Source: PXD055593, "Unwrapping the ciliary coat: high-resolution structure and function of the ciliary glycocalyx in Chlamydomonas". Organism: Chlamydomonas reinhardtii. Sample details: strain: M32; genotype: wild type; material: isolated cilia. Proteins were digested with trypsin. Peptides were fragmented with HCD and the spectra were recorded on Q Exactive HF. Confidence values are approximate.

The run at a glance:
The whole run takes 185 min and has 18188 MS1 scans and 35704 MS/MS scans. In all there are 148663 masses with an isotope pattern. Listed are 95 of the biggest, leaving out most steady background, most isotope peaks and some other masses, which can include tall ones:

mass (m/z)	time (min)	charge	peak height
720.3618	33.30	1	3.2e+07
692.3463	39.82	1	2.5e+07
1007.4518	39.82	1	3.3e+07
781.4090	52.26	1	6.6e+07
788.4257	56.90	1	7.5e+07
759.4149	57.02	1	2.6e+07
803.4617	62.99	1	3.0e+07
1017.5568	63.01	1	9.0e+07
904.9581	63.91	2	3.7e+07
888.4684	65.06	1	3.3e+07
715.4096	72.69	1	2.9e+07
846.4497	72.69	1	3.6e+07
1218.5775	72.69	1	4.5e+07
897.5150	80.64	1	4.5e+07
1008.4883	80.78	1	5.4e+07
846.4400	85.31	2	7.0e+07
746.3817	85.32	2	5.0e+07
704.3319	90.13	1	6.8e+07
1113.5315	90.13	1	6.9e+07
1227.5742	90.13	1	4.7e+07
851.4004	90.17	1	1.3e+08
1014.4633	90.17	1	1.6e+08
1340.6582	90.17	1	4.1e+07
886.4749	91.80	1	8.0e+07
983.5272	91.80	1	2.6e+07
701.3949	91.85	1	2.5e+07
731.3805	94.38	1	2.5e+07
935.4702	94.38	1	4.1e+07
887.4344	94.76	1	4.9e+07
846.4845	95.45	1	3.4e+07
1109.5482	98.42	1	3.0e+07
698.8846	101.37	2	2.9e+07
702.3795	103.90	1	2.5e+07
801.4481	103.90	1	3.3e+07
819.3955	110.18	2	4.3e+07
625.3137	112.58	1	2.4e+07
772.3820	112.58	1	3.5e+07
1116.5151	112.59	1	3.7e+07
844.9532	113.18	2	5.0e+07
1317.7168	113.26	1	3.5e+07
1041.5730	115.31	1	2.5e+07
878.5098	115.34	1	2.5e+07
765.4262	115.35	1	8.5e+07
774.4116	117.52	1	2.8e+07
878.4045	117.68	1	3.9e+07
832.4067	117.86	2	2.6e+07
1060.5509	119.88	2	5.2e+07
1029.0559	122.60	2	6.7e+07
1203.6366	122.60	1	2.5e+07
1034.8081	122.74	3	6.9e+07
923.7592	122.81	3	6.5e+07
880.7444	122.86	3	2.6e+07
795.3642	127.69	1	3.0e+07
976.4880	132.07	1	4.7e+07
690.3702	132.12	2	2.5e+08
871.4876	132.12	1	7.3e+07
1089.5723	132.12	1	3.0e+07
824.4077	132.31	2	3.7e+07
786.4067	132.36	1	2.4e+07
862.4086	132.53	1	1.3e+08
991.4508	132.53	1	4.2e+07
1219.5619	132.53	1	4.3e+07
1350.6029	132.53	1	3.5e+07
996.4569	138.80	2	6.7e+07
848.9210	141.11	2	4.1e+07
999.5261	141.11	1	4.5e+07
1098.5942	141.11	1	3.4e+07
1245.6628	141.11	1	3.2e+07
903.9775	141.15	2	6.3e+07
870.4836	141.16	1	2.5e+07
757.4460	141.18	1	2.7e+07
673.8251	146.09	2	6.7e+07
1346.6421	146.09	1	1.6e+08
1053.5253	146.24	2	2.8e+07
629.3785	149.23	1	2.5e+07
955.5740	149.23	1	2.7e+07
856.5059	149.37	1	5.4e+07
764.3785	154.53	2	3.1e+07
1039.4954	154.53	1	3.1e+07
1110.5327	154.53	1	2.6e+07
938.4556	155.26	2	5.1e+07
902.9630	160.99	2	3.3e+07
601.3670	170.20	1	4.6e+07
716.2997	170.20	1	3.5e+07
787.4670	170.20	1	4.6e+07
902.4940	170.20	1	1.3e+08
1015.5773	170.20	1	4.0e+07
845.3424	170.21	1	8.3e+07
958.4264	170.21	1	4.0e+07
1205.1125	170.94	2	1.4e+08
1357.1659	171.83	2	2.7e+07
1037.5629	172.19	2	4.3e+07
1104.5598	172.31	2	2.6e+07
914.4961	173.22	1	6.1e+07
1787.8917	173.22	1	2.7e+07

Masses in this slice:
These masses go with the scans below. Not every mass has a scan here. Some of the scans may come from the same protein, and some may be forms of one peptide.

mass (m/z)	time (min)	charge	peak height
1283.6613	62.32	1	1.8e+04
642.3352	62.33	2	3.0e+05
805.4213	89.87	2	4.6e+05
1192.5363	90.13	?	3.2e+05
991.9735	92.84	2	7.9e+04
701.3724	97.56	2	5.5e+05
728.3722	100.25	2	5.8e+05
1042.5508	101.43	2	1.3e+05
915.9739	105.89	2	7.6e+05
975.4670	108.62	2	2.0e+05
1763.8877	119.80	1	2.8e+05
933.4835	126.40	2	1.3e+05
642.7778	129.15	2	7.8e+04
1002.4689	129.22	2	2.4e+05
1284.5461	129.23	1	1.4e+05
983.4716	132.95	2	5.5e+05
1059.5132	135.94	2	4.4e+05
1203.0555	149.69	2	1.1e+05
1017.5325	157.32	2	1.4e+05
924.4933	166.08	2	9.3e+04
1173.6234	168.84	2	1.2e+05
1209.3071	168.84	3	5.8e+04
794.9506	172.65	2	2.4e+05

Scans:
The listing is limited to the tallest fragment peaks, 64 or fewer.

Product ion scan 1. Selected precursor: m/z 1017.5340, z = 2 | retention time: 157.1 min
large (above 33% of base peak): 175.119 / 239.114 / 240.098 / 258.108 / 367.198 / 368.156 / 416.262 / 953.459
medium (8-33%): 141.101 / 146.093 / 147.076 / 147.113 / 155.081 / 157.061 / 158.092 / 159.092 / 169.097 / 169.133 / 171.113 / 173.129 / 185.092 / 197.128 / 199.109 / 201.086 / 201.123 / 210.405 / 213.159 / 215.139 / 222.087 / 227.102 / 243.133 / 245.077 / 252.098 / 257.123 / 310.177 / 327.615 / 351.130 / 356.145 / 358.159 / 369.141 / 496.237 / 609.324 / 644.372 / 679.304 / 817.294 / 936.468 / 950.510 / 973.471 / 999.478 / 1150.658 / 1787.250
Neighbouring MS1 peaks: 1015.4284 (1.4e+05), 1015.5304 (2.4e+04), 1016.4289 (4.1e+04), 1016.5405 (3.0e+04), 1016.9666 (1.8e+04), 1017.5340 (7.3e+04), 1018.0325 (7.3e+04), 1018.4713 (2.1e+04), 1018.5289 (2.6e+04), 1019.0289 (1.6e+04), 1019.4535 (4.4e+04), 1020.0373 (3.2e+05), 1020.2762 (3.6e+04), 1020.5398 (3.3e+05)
Best hit: EQQQQELSLVLEIEGYK
Chance of being right: 98%
Fragment matches: 147.113: y1+, 240.098: b2-H2O+, 258.108: b2+, 310.177: y2+, 367.198: y3+, 368.156: b3-H2O+, 369.141: b3-NH3+, 496.237: y4+, 609.324: y5+, 950.510: y8+

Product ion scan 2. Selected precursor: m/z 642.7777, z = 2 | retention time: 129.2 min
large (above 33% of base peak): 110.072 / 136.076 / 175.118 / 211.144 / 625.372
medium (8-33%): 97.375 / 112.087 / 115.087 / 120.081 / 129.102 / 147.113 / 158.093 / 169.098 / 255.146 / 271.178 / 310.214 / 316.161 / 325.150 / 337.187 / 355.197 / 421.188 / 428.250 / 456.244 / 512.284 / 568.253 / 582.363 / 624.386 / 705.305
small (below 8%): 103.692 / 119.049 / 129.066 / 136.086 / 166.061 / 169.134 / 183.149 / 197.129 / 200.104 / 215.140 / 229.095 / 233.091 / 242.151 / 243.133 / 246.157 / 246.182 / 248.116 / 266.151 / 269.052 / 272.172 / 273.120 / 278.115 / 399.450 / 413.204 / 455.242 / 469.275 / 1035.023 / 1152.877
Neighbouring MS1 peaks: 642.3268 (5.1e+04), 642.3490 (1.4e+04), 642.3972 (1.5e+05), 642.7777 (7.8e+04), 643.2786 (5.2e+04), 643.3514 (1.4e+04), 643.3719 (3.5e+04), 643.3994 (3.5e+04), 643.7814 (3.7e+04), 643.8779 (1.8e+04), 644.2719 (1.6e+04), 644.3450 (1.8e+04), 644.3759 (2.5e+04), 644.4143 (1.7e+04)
Best hit: YNNSTHFMDR
Chance of being right: 99%
Fragment matches: 110.072: imm(H), 112.087: imm(R-NH3), 120.081: imm(F), 136.076: imm(Y), 158.093: y1-NH3+, 175.118: y1+, 273.120: y2-NH3+, 278.115: b2+, 421.188: y3+, 568.253: y4+, 705.305: y5+

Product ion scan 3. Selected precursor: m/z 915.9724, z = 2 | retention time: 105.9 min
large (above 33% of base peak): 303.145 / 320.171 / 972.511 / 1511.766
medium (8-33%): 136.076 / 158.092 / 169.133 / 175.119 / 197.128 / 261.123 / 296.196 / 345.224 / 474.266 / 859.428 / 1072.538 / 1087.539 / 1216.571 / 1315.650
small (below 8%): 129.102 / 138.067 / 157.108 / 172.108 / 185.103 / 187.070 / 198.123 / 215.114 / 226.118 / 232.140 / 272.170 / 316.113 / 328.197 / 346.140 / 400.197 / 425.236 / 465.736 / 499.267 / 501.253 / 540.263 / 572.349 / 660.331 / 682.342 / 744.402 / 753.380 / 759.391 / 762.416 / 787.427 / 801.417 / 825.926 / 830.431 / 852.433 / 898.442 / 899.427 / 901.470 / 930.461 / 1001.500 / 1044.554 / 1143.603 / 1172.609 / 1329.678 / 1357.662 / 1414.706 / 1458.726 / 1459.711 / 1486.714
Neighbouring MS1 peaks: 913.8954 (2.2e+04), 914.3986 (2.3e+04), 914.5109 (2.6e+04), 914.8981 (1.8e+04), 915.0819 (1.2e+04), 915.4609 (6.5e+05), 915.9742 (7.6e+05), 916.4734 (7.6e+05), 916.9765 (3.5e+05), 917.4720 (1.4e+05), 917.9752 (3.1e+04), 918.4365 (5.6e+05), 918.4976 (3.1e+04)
Best hit: YRPVVEDAAAVGEELGR
Chance of being right: 99%
Fragment matches: 136.076: imm(Y), 157.108: y1-H2O+, 158.092: y1-NH3+, 169.133: internal PV-CO, 175.119: y1+, 187.070: internal DA, 197.128: internal PV, 215.114: y2-NH3+, 232.140: y2+, 296.196: internal PVV, 303.145: b2-NH3+, 316.113: internal EDA, 320.171: b2+, 328.197: y3-NH3+, 345.224: y3+, 400.197: b3-NH3+, 425.236: internal PVVE, 465.736: b8++, 474.266: y4+, 499.267: b4-NH3+, 501.253: b9++, 540.263: internal PVVED, 660.331: y6+, 744.402: b6+, 759.391: y7+, 825.926: y16-NH3++, 830.431: y8+, 859.428: b7+, 901.470: y9+, 930.461: b8+, 972.511: y10+, 1001.500: b9+, 1072.538: b10+, 1087.539: y11+, 1216.571: y12+, 1315.650: y13+, 1329.678: a13+, 1357.662: b13+, 1414.706: y14+, 1458.726: a14+, 1486.714: b14+, 1511.766: y15+

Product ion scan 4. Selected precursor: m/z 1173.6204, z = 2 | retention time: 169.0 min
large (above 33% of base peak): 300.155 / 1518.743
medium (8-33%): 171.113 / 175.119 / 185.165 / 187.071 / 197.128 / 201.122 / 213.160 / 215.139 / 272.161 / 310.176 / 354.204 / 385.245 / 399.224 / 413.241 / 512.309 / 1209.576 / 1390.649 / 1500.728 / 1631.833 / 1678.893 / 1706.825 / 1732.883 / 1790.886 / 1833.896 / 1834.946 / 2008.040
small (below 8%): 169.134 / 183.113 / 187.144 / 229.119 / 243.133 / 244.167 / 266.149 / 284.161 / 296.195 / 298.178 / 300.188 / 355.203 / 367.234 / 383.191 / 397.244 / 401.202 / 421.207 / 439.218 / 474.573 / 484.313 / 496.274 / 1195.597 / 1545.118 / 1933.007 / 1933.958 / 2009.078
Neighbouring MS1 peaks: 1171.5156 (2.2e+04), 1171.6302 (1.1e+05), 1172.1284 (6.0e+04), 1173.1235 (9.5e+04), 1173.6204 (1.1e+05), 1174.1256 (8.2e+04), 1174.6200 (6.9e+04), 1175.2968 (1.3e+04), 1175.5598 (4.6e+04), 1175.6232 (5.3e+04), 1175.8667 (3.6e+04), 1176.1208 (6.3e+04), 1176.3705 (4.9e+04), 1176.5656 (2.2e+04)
Best hit: ELGVIVEGDTPRSSLTGGGFTPR picked at isotope +1
Chance of being right: 60%
Also possible: SLLAVSHVGTKRPDMPEMIHK 5%
Fragment matches, taking the likeliest candidate: 175.119: y1+, 215.139: a2+, 243.133: b2+, 272.161: a3+, 300.155: b3+, 399.224: b4+, 484.313: a5+, 512.309: b5+, 1833.896: y18+

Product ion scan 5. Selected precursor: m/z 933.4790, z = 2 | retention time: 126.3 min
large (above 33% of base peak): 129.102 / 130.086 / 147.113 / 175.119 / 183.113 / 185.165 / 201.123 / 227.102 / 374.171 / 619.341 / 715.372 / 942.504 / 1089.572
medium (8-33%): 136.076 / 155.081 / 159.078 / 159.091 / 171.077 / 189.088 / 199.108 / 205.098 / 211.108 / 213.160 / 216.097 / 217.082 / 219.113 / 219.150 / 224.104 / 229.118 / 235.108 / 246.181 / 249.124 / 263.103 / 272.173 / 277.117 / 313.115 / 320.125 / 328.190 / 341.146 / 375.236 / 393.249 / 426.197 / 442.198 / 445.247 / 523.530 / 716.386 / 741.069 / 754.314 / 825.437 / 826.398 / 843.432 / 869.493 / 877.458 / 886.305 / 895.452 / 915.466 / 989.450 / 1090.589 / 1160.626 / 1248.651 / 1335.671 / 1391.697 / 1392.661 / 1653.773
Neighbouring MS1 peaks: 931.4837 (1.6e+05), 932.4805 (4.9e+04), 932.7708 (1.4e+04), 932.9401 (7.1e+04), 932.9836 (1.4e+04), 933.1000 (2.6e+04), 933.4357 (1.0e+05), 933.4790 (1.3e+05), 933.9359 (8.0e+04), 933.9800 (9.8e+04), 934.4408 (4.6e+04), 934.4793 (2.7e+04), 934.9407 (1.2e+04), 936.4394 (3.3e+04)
Best hit: VLDFGSSAFVQPNETVR
Chance of being right: 99%
Fragment matches: 175.119: y1+, 185.165: a2+, 213.160: b2+, 320.125: internal DFG, 328.190: b3+, 341.146: internal PNE, 375.236: y3+, 442.198: internal PNET, 715.372: y6+, 825.437: y7-H2O+, 826.398: y7-NH3+, 843.432: y7+, 942.504: y8+, 1089.572: y9+, 1160.626: y10+, 1248.651: b12+, 1391.697: y13+, 1653.773: y15+

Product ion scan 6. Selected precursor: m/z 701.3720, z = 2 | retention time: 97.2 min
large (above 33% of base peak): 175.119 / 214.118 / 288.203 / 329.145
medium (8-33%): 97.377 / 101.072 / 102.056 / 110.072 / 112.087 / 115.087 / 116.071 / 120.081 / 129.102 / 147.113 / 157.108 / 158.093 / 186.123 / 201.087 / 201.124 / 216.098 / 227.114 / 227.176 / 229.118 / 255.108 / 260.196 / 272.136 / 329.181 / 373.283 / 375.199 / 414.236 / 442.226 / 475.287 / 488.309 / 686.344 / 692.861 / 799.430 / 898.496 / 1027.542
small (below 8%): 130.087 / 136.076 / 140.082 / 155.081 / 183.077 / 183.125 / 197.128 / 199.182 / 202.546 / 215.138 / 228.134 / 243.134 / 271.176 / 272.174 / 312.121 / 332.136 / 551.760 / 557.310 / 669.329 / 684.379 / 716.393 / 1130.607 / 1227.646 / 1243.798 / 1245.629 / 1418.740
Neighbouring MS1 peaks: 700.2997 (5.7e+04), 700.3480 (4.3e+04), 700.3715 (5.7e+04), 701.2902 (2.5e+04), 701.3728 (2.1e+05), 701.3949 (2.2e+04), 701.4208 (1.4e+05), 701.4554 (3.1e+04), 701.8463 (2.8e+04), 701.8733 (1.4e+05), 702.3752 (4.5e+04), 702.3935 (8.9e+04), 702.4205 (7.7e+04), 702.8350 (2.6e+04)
Best hit: RDTLAEIVEAER
Chance of being right: 99%
Fragment matches: 102.056: imm(E), 112.087: imm(R-NH3), 157.108: y1-H2O+, 158.093: y1-NH3+, 175.119: y1+, 255.108: b2-NH3+, 272.136: b2+, 375.199: y3+, 557.310: b5+, 669.329: b6-NH3+, 686.344: b6+, 692.861: p-NH3++, 716.393: y6+, 799.430: b7+, 898.496: b8+, 1027.542: b9+, 1130.607: y10+, 1245.629: y11+

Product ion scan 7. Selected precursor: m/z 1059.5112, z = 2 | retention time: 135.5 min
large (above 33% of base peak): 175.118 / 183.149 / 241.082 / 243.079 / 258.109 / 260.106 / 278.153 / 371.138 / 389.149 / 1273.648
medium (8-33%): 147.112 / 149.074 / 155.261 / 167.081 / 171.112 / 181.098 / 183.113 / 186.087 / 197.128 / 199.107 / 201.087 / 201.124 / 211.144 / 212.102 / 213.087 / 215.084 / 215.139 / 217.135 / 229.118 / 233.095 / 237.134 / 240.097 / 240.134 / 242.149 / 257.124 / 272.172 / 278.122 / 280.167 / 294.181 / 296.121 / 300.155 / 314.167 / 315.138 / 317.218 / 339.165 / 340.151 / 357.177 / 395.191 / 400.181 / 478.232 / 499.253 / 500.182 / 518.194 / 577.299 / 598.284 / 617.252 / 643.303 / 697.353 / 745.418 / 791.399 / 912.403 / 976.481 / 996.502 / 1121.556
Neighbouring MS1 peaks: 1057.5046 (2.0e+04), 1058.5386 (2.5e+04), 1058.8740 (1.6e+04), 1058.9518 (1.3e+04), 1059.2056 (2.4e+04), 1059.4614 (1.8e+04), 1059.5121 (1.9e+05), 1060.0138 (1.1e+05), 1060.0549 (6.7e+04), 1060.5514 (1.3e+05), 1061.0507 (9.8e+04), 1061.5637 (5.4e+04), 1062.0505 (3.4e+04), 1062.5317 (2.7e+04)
Best hit: EMQEVLDPTVGQDVVAEMK
Chance of being right: 95%
Fragment matches: 147.112: y1+, 233.095: a2+, 243.079: b2-H2O+, 278.153: y2+, 300.155: internal VAE, 339.165: internal QEV-H2O, 357.177: internal QEV, 371.138: b3-H2O+, 389.149: b3+, 400.181: internal VGQD, 478.232: y4+, 500.182: b4-H2O+, 518.194: b4+, 577.299: y5+, 598.284: internal PTVGQD, 617.252: b5+, 791.399: y7+, 976.481: y9+, 1273.648: y12+

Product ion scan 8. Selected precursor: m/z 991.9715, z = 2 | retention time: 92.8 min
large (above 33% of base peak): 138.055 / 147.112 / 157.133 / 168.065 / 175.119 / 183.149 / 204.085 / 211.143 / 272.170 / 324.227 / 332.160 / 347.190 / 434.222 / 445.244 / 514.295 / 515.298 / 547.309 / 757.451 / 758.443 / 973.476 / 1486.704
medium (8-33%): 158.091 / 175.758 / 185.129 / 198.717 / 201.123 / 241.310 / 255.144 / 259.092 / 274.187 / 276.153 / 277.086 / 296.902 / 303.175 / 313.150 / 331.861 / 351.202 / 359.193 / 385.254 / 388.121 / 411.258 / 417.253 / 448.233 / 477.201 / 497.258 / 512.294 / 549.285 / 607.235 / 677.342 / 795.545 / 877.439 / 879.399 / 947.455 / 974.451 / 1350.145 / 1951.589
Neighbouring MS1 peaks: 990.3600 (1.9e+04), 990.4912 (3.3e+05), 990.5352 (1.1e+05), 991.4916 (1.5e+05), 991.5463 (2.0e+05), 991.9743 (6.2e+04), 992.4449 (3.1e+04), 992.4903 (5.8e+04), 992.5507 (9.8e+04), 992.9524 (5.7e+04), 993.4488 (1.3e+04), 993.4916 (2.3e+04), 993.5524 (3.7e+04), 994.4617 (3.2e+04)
Best hit: AIEEEM[Oxidation]LSALSDQTTAEK picked at isotope +1
Chance of being right: 90%
Fragment matches: 147.112: y1+, 157.133: a2+, 185.129: b2+, 276.153: y2+, 347.190: y3+, 448.233: y4+, 549.285: y5+, 677.342: y6+, 879.399: y8+

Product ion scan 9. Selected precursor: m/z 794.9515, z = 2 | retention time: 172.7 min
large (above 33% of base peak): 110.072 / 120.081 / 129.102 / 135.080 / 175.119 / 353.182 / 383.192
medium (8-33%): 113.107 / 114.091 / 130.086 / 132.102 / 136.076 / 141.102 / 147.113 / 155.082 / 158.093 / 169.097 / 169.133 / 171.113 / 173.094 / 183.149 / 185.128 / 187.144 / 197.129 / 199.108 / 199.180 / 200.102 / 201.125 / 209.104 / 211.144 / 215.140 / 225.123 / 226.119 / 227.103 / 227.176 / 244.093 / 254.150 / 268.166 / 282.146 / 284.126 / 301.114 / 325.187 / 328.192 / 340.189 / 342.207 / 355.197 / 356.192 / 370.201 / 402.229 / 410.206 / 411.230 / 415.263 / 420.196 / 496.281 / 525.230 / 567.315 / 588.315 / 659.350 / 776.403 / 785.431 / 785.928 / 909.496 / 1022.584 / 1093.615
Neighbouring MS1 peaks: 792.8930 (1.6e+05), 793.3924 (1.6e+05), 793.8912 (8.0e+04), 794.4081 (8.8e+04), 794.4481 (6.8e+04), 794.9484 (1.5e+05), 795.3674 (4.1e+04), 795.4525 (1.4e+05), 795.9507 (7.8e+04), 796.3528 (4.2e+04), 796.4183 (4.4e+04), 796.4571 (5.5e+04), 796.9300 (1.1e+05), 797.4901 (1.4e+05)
Best hit: [Gln->pyro-Glu]-QSALLALLHAAAAAER
Chance of being right: 90%
Fragment matches: 110.072: imm(H), 158.093: y1-NH3+, 175.119: y1+, 355.197: a4+, 383.192: b4+, 496.281: b5+, 567.315: b6+, 588.315: y6+, 659.350: y7+, 785.928: p-H2O++, 909.496: y9+, 1022.584: y10+, 1093.615: y11+

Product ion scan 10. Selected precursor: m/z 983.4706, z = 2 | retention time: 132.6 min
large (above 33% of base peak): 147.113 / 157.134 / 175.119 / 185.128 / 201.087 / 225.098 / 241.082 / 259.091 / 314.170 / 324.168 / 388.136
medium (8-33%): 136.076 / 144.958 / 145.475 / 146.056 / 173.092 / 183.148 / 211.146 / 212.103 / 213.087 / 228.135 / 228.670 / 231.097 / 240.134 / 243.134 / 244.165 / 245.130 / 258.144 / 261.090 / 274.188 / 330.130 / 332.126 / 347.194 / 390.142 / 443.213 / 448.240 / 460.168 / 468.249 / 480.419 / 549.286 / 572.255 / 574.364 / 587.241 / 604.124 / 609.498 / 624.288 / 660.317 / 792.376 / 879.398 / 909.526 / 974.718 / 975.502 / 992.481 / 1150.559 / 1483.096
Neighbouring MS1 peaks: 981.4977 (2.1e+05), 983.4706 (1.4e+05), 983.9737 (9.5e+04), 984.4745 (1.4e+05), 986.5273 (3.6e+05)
Best hit: AIEEEMLSALSDQTTAEK
Chance of being right: 99%
Fragment matches: 147.113: y1+, 157.134: a2+, 185.128: b2+, 258.144: y2-H2O+, 314.170: b3+, 347.194: y3+, 388.136: internal EEE, 443.213: b4+, 448.240: y4+, 549.286: y5+, 572.255: b5+, 660.317: y6-NH3+, 792.376: y7+, 879.398: y8+, 992.481: y9+, 1150.559: y11+

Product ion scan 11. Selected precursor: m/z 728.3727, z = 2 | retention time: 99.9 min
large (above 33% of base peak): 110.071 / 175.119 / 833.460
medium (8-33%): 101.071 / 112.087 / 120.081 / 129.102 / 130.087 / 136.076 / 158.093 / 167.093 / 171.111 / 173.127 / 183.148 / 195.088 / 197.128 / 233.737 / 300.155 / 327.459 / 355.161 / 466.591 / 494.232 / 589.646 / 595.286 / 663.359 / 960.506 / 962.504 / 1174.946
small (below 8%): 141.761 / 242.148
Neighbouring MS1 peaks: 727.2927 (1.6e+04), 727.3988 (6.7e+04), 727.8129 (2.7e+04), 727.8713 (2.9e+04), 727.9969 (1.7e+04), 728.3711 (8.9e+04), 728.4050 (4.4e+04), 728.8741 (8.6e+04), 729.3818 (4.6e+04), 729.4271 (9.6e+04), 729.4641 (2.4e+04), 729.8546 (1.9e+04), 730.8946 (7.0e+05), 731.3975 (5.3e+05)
Best hit: [Acetyl]-GSLGHEAVAAAQFR
Chance of being right: 90%
Fragment matches: 101.071: imm(Q), 110.071: imm(H), 112.087: imm(R-NH3), 120.081: imm(F), 158.093: y1-NH3+, 167.093: internal GH-CO, 171.111: internal LG, 175.119: y1+, 195.088: internal GH, 242.148: internal AVA, 300.155: b3+, 494.232: b5+, 663.359: y6+, 833.460: y8+, 962.504: y9+

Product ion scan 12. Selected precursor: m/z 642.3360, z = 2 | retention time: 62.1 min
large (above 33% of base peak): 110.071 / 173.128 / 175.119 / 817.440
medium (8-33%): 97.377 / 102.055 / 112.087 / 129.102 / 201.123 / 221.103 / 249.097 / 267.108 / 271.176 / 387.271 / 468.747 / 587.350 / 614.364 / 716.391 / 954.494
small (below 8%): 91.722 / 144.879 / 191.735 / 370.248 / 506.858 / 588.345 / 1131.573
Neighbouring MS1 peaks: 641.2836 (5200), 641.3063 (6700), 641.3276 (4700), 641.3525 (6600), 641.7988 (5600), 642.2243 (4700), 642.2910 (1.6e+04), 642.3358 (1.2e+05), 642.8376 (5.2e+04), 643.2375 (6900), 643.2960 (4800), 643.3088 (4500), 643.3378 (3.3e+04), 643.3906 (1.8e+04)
Best hit: SLEHTEAEVLR
Chance of being right: 99%
Fragment matches: 102.055: imm(E), 110.071: imm(H), 112.087: imm(R-NH3), 173.128: a2+, 175.119: y1+, 201.123: b2+, 249.097: internal EH-H2O, 267.108: internal EH, 271.176: y2-NH3+, 370.248: y3-NH3+, 387.271: y3+, 468.747: y8-H2O++, 587.350: y5+, 716.391: y6+, 817.440: y7+, 954.494: y8+

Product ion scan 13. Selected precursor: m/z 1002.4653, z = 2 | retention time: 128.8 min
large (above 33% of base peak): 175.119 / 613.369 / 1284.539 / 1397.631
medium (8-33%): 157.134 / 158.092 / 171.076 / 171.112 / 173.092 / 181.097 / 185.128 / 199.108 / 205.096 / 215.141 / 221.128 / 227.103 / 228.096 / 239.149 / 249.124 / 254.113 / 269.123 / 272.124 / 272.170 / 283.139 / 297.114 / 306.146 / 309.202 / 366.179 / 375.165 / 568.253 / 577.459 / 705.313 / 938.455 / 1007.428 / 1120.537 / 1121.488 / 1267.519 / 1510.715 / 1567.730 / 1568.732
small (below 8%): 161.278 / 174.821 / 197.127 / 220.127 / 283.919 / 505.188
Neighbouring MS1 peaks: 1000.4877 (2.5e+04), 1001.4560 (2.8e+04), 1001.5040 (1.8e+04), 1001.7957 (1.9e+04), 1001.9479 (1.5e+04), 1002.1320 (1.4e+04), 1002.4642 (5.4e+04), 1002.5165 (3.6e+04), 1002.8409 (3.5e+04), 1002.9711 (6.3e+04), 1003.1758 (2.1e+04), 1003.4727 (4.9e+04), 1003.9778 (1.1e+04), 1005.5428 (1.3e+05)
Compared with scan 2, the neutral mass is about 719.38 Da heavier. The peaks in common include scan 2's y1+, y4+ and y5+.
Best hit: TSTFGLLYNNSTHFMDR
Chance of being right: 99%
Fragment matches: 158.092: y1-NH3+, 171.076: b2-H2O+, 171.112: internal GL, 175.119: y1+, 205.096: internal FG, 221.128: internal TF-CO, 249.124: internal TF, 272.124: b3-H2O+, 306.146: internal TFG, 568.253: y4+, 705.313: y5+, 1007.428: y8+, 1121.488: y9+, 1267.519: y10-NH3+, 1284.539: y10+, 1397.631: y11+, 1510.715: y12+, 1567.730: y13+, 1568.732: y13+ iso1

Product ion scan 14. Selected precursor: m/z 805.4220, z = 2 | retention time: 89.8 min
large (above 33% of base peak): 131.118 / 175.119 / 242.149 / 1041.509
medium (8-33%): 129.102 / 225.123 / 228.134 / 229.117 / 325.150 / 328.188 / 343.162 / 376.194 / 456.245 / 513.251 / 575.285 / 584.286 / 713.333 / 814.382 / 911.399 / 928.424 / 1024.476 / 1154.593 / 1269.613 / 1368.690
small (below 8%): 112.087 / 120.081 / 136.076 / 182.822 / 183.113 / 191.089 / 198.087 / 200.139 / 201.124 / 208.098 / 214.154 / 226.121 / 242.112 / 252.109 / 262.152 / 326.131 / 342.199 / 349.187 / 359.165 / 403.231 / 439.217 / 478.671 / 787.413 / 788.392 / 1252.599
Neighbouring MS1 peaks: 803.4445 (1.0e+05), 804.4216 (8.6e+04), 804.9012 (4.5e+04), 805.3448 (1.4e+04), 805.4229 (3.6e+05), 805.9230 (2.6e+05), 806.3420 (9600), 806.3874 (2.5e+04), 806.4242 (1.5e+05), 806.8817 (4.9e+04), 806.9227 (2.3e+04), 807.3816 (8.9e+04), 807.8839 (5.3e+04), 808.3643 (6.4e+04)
Best hit: LQVDILNTEAHNSR
Chance of being right: 99%
Fragment matches: 112.087: imm(R-NH3), 175.119: y1+, 200.139: internal QV-CO, 201.124: internal DI-CO, 214.154: a2+, 225.123: b2-NH3+, 228.134: internal QV, 229.117: internal DI, 242.149: b2+, 252.109: internal HN, 262.152: y2+, 328.188: internal VDI, 343.162: internal QVD, 359.165: y3-NH3+, 376.194: y3+, 439.217: b4-NH3+, 456.245: b4+, 513.251: y4+, 584.286: y5+, 713.333: y6+, 814.382: y7+, 911.399: y8-NH3+, 928.424: y8+, 1024.476: y9-NH3+, 1041.509: y9+, 1154.593: y10+, 1252.599: y11-NH3+, 1269.613: y11+, 1368.690: y12+

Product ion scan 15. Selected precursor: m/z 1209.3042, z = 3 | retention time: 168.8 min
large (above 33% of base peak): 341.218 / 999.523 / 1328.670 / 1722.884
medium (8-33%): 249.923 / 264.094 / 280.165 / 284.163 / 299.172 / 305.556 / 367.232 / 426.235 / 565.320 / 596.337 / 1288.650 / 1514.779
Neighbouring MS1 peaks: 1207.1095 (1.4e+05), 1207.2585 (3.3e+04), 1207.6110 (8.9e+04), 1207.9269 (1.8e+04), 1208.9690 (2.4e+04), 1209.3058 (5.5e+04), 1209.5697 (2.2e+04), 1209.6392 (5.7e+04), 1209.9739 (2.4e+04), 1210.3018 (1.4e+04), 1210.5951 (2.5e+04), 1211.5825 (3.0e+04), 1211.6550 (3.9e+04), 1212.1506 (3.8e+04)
Best hit: ALNPSLQVAVGGPVSHDFLPSPLPTMPPTSLGAGSGR picked at isotope +1
Chance of being right: 55%
Fragment matches: 284.163: internal PVS, 299.172: b3+, 341.218: internal LQV, 426.235: internal PSLQ, 596.337: b6+, 999.523: y11+, 1328.670: y14+, 1722.884: y18+

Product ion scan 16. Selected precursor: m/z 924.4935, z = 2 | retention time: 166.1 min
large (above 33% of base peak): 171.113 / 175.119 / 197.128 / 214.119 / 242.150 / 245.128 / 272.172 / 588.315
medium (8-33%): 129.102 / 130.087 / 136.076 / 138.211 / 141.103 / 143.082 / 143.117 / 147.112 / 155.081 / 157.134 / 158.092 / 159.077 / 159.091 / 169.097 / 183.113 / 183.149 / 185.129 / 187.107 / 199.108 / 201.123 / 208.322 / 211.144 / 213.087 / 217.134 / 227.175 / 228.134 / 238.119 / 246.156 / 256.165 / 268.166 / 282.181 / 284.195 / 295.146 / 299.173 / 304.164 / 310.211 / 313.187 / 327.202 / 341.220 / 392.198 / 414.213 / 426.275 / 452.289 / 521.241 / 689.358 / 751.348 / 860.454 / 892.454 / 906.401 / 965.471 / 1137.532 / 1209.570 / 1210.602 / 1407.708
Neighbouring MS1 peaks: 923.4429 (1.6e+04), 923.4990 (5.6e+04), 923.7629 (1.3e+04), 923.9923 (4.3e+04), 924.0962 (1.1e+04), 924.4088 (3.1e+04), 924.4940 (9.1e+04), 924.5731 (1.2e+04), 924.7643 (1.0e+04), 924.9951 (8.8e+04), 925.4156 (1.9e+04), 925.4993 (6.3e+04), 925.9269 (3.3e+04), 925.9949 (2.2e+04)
Best hit: VAAALNVPFFETPTGWK
Chance of being right: 99%
Fragment matches: 129.102: y1-H2O+, 130.087: y1-NH3+, 143.117: a2+, 147.112: y1+, 159.091: imm(W), 171.113: b2+, 214.119: internal AAA, 242.150: b3+, 256.165: internal AAL, 299.173: internal ALN, 313.187: b4+, 327.202: internal LNV, 392.198: internal PFF, 426.275: b5+, 521.241: internal PFFE, 588.315: y5+, 689.358: y6+, 965.471: y8+

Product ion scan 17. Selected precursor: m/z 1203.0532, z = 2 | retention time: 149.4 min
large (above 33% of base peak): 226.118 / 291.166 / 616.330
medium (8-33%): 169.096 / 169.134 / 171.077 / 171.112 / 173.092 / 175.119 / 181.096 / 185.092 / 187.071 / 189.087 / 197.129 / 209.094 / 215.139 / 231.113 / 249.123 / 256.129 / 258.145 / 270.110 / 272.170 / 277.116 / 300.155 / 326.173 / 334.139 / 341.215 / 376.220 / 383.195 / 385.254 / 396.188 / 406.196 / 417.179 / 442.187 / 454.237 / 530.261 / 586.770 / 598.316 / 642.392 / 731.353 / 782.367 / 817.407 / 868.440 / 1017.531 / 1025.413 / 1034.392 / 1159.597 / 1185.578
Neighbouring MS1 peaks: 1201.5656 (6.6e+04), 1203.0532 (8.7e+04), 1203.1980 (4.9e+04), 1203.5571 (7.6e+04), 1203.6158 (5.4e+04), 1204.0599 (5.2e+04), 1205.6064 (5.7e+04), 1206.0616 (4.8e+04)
Best hit: IGEFTLATADDFEYTDPIDGSK
Chance of being right: 90%
Fragment matches: 171.112: b2+, 291.166: y3+, 300.155: b3+, 326.173: internal DPI, 334.139: internal GEF, 383.195: internal PIDG, 406.196: y4+, 530.261: b5-H2O+, 598.316: y6-H2O+, 616.330: y6+, 731.353: y7+

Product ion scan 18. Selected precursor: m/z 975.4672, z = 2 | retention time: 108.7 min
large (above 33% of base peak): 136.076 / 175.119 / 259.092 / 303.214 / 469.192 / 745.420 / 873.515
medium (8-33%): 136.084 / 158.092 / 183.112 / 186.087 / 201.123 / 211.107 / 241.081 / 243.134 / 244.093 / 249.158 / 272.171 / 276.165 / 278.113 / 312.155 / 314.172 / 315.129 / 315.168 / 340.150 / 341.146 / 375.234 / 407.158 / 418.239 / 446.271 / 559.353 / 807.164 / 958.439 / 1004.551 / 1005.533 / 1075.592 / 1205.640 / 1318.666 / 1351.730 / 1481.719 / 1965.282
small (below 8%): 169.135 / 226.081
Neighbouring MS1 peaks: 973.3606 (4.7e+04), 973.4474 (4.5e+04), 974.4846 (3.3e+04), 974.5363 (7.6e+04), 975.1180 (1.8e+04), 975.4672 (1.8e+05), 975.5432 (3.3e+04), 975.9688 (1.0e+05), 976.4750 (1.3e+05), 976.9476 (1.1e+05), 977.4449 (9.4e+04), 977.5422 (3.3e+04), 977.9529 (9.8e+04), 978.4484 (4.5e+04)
Best hit: [Gln->pyro-Glu]-QVEEYNEAMKGEIAVTR
Chance of being right: 99%
Fragment matches: 136.076: imm(Y), 158.092: y1-NH3+, 175.119: y1+, 183.112: a2+, 201.123: internal VT, 211.107: b2+, 226.081: internal NE-H2O, 241.081: internal EE-H2O, 243.134: internal EI, 244.093: internal NE, 259.092: internal EE, 276.165: y2+, 278.113: internal YN, 312.155: a3+, 314.172: internal EIA, 315.129: internal NEA, 315.168: internal KGE, 340.150: b3+, 375.234: y3+, 407.158: internal EYN, 446.271: y4+, 469.192: b4+, 559.353: y5+, 745.420: y7+, 873.515: y8+, 1004.551: y9+, 1075.592: y10+, 1318.666: y12+, 1481.719: y13+

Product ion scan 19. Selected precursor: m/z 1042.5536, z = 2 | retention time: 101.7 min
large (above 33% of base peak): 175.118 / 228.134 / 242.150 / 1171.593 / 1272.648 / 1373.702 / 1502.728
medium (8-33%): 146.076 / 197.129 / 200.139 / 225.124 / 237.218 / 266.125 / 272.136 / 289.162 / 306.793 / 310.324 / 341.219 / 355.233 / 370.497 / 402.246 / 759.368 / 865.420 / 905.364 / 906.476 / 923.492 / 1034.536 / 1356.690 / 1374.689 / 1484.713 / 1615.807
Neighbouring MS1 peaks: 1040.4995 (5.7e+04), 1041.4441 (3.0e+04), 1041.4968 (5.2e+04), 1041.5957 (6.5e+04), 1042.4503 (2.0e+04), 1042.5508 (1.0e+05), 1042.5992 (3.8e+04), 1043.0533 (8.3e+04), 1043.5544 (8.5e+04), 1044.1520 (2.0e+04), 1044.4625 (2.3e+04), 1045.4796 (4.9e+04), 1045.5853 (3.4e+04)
Best hit: LQLNLETTHQNYQVINR
Chance of being right: 99%
Fragment matches: 175.118: y1+, 200.139: internal LN-CO, 225.124: b2-NH3+, 228.134: internal LN, 242.150: b2+, 266.125: internal HQ, 272.136: y2-NH3+, 289.162: y2+, 341.219: internal LNL, 355.233: b3+, 402.246: y3+, 865.420: y14++, 906.476: y7+, 1034.536: y8+, 1171.593: y9+, 1272.648: y10+, 1373.702: y11+, 1484.713: y12-H2O+, 1502.728: y12+, 1615.807: y13+

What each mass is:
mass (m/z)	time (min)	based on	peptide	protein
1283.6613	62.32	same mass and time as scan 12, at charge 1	SLEHTEAEVLR	FAP172
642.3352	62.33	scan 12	SLEHTEAEVLR	FAP172
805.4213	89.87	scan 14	LQVDILNTEAHNSR	FAP172
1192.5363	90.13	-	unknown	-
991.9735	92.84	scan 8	AIEEEM[Oxidation]LSALSDQTTAEK picked at isotope +1	FAP172
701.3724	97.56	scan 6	RDTLAEIVEAER	FAP172
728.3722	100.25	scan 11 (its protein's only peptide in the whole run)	[Acetyl]-GSLGHEAVAAAQFR	Pentacotripeptide-repeat region of PRORP domain-containing protein (A0A2K3E8H3) (rests on one peptide)
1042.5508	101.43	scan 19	LQLNLETTHQNYQVINR	FAP172
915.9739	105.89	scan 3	YRPVVEDAAAVGEELGR	FAP172
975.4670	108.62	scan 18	[Gln->pyro-Glu]-QVEEYNEAMKGEIAVTR	FAP172
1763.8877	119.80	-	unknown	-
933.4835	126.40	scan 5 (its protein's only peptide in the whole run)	VLDFGSSAFVQPNETVR	Uncharacterized protein (A0A2K3CZ84) (rests on one peptide)
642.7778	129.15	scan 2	YNNSTHFMDR	Uncharacterized protein (A8J199)
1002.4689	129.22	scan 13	TSTFGLLYNNSTHFMDR	Uncharacterized protein (A8J199)
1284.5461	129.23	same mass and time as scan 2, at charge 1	YNNSTHFMDR	Uncharacterized protein (A8J199)
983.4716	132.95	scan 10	AIEEEMLSALSDQTTAEK	FAP172
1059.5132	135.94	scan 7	EMQEVLDPTVGQDVVAEMK	FAP172
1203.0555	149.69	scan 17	IGEFTLATADDFEYTDPIDGSK	phosphoglucomutase (alpha-D-glucose-1,6-bisphosphate-dependent) (A8J8Z1)
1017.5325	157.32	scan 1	EQQQQELSLVLEIEGYK	FAP172
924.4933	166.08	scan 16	VAAALNVPFFETPTGWK	phosphoglucomutase (alpha-D-glucose-1,6-bisphosphate-dependent) (A8J8Z1)
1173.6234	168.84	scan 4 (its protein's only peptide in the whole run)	ELGVIVEGDTPRSSLTGGGFTPR picked at isotope +1 (uncertain)	Nephrocystin 3-like N-terminal domain-containing protein (A0A2K3DW96), if the peptide is right (rests on one peptide)
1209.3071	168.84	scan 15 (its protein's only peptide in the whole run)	ALNPSLQVAVGGPVSHDFLPSPLPTMPPTSLGAGSGR picked at isotope +1 (uncertain)	Pentacotripeptide-repeat region of PRORP domain-containing protein (A0A2K3E8H3), if the peptide is right (rests on one peptide)
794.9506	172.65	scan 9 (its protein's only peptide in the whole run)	[Gln->pyro-Glu]-QSALLALLHAAAAAER	Nephrocystin 3-like N-terminal domain-containing protein (A0A2K3DW96) (rests on one peptide)

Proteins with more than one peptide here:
- Scans 1, 3, 6, 7, 8, 10, 12, 14, 18 and 19: 9 peptides of Flagellar-associated protein 172 (FAP172, A0A0A1GYE8). These scans cover residues 85-101, 147-163, 266-282, 333-343, 371-388, 421-434, 639-650, 664-682 and 850-866 of its 904 residues.
- Scans 2 and 13: 2 peptides of Uncharacterized protein (CHLRE_09g390949v5, A8J199). These scans cover residues 40-56 of its 171 residues.
- Scans 16 and 17: 2 peptides of phosphoglucomutase (alpha-D-glucose-1,6-bisphosphate-dependent) (CHLRE_06g278210v5, A8J8Z1). These scans cover residues 378-394 and 501-522 of its 600 residues.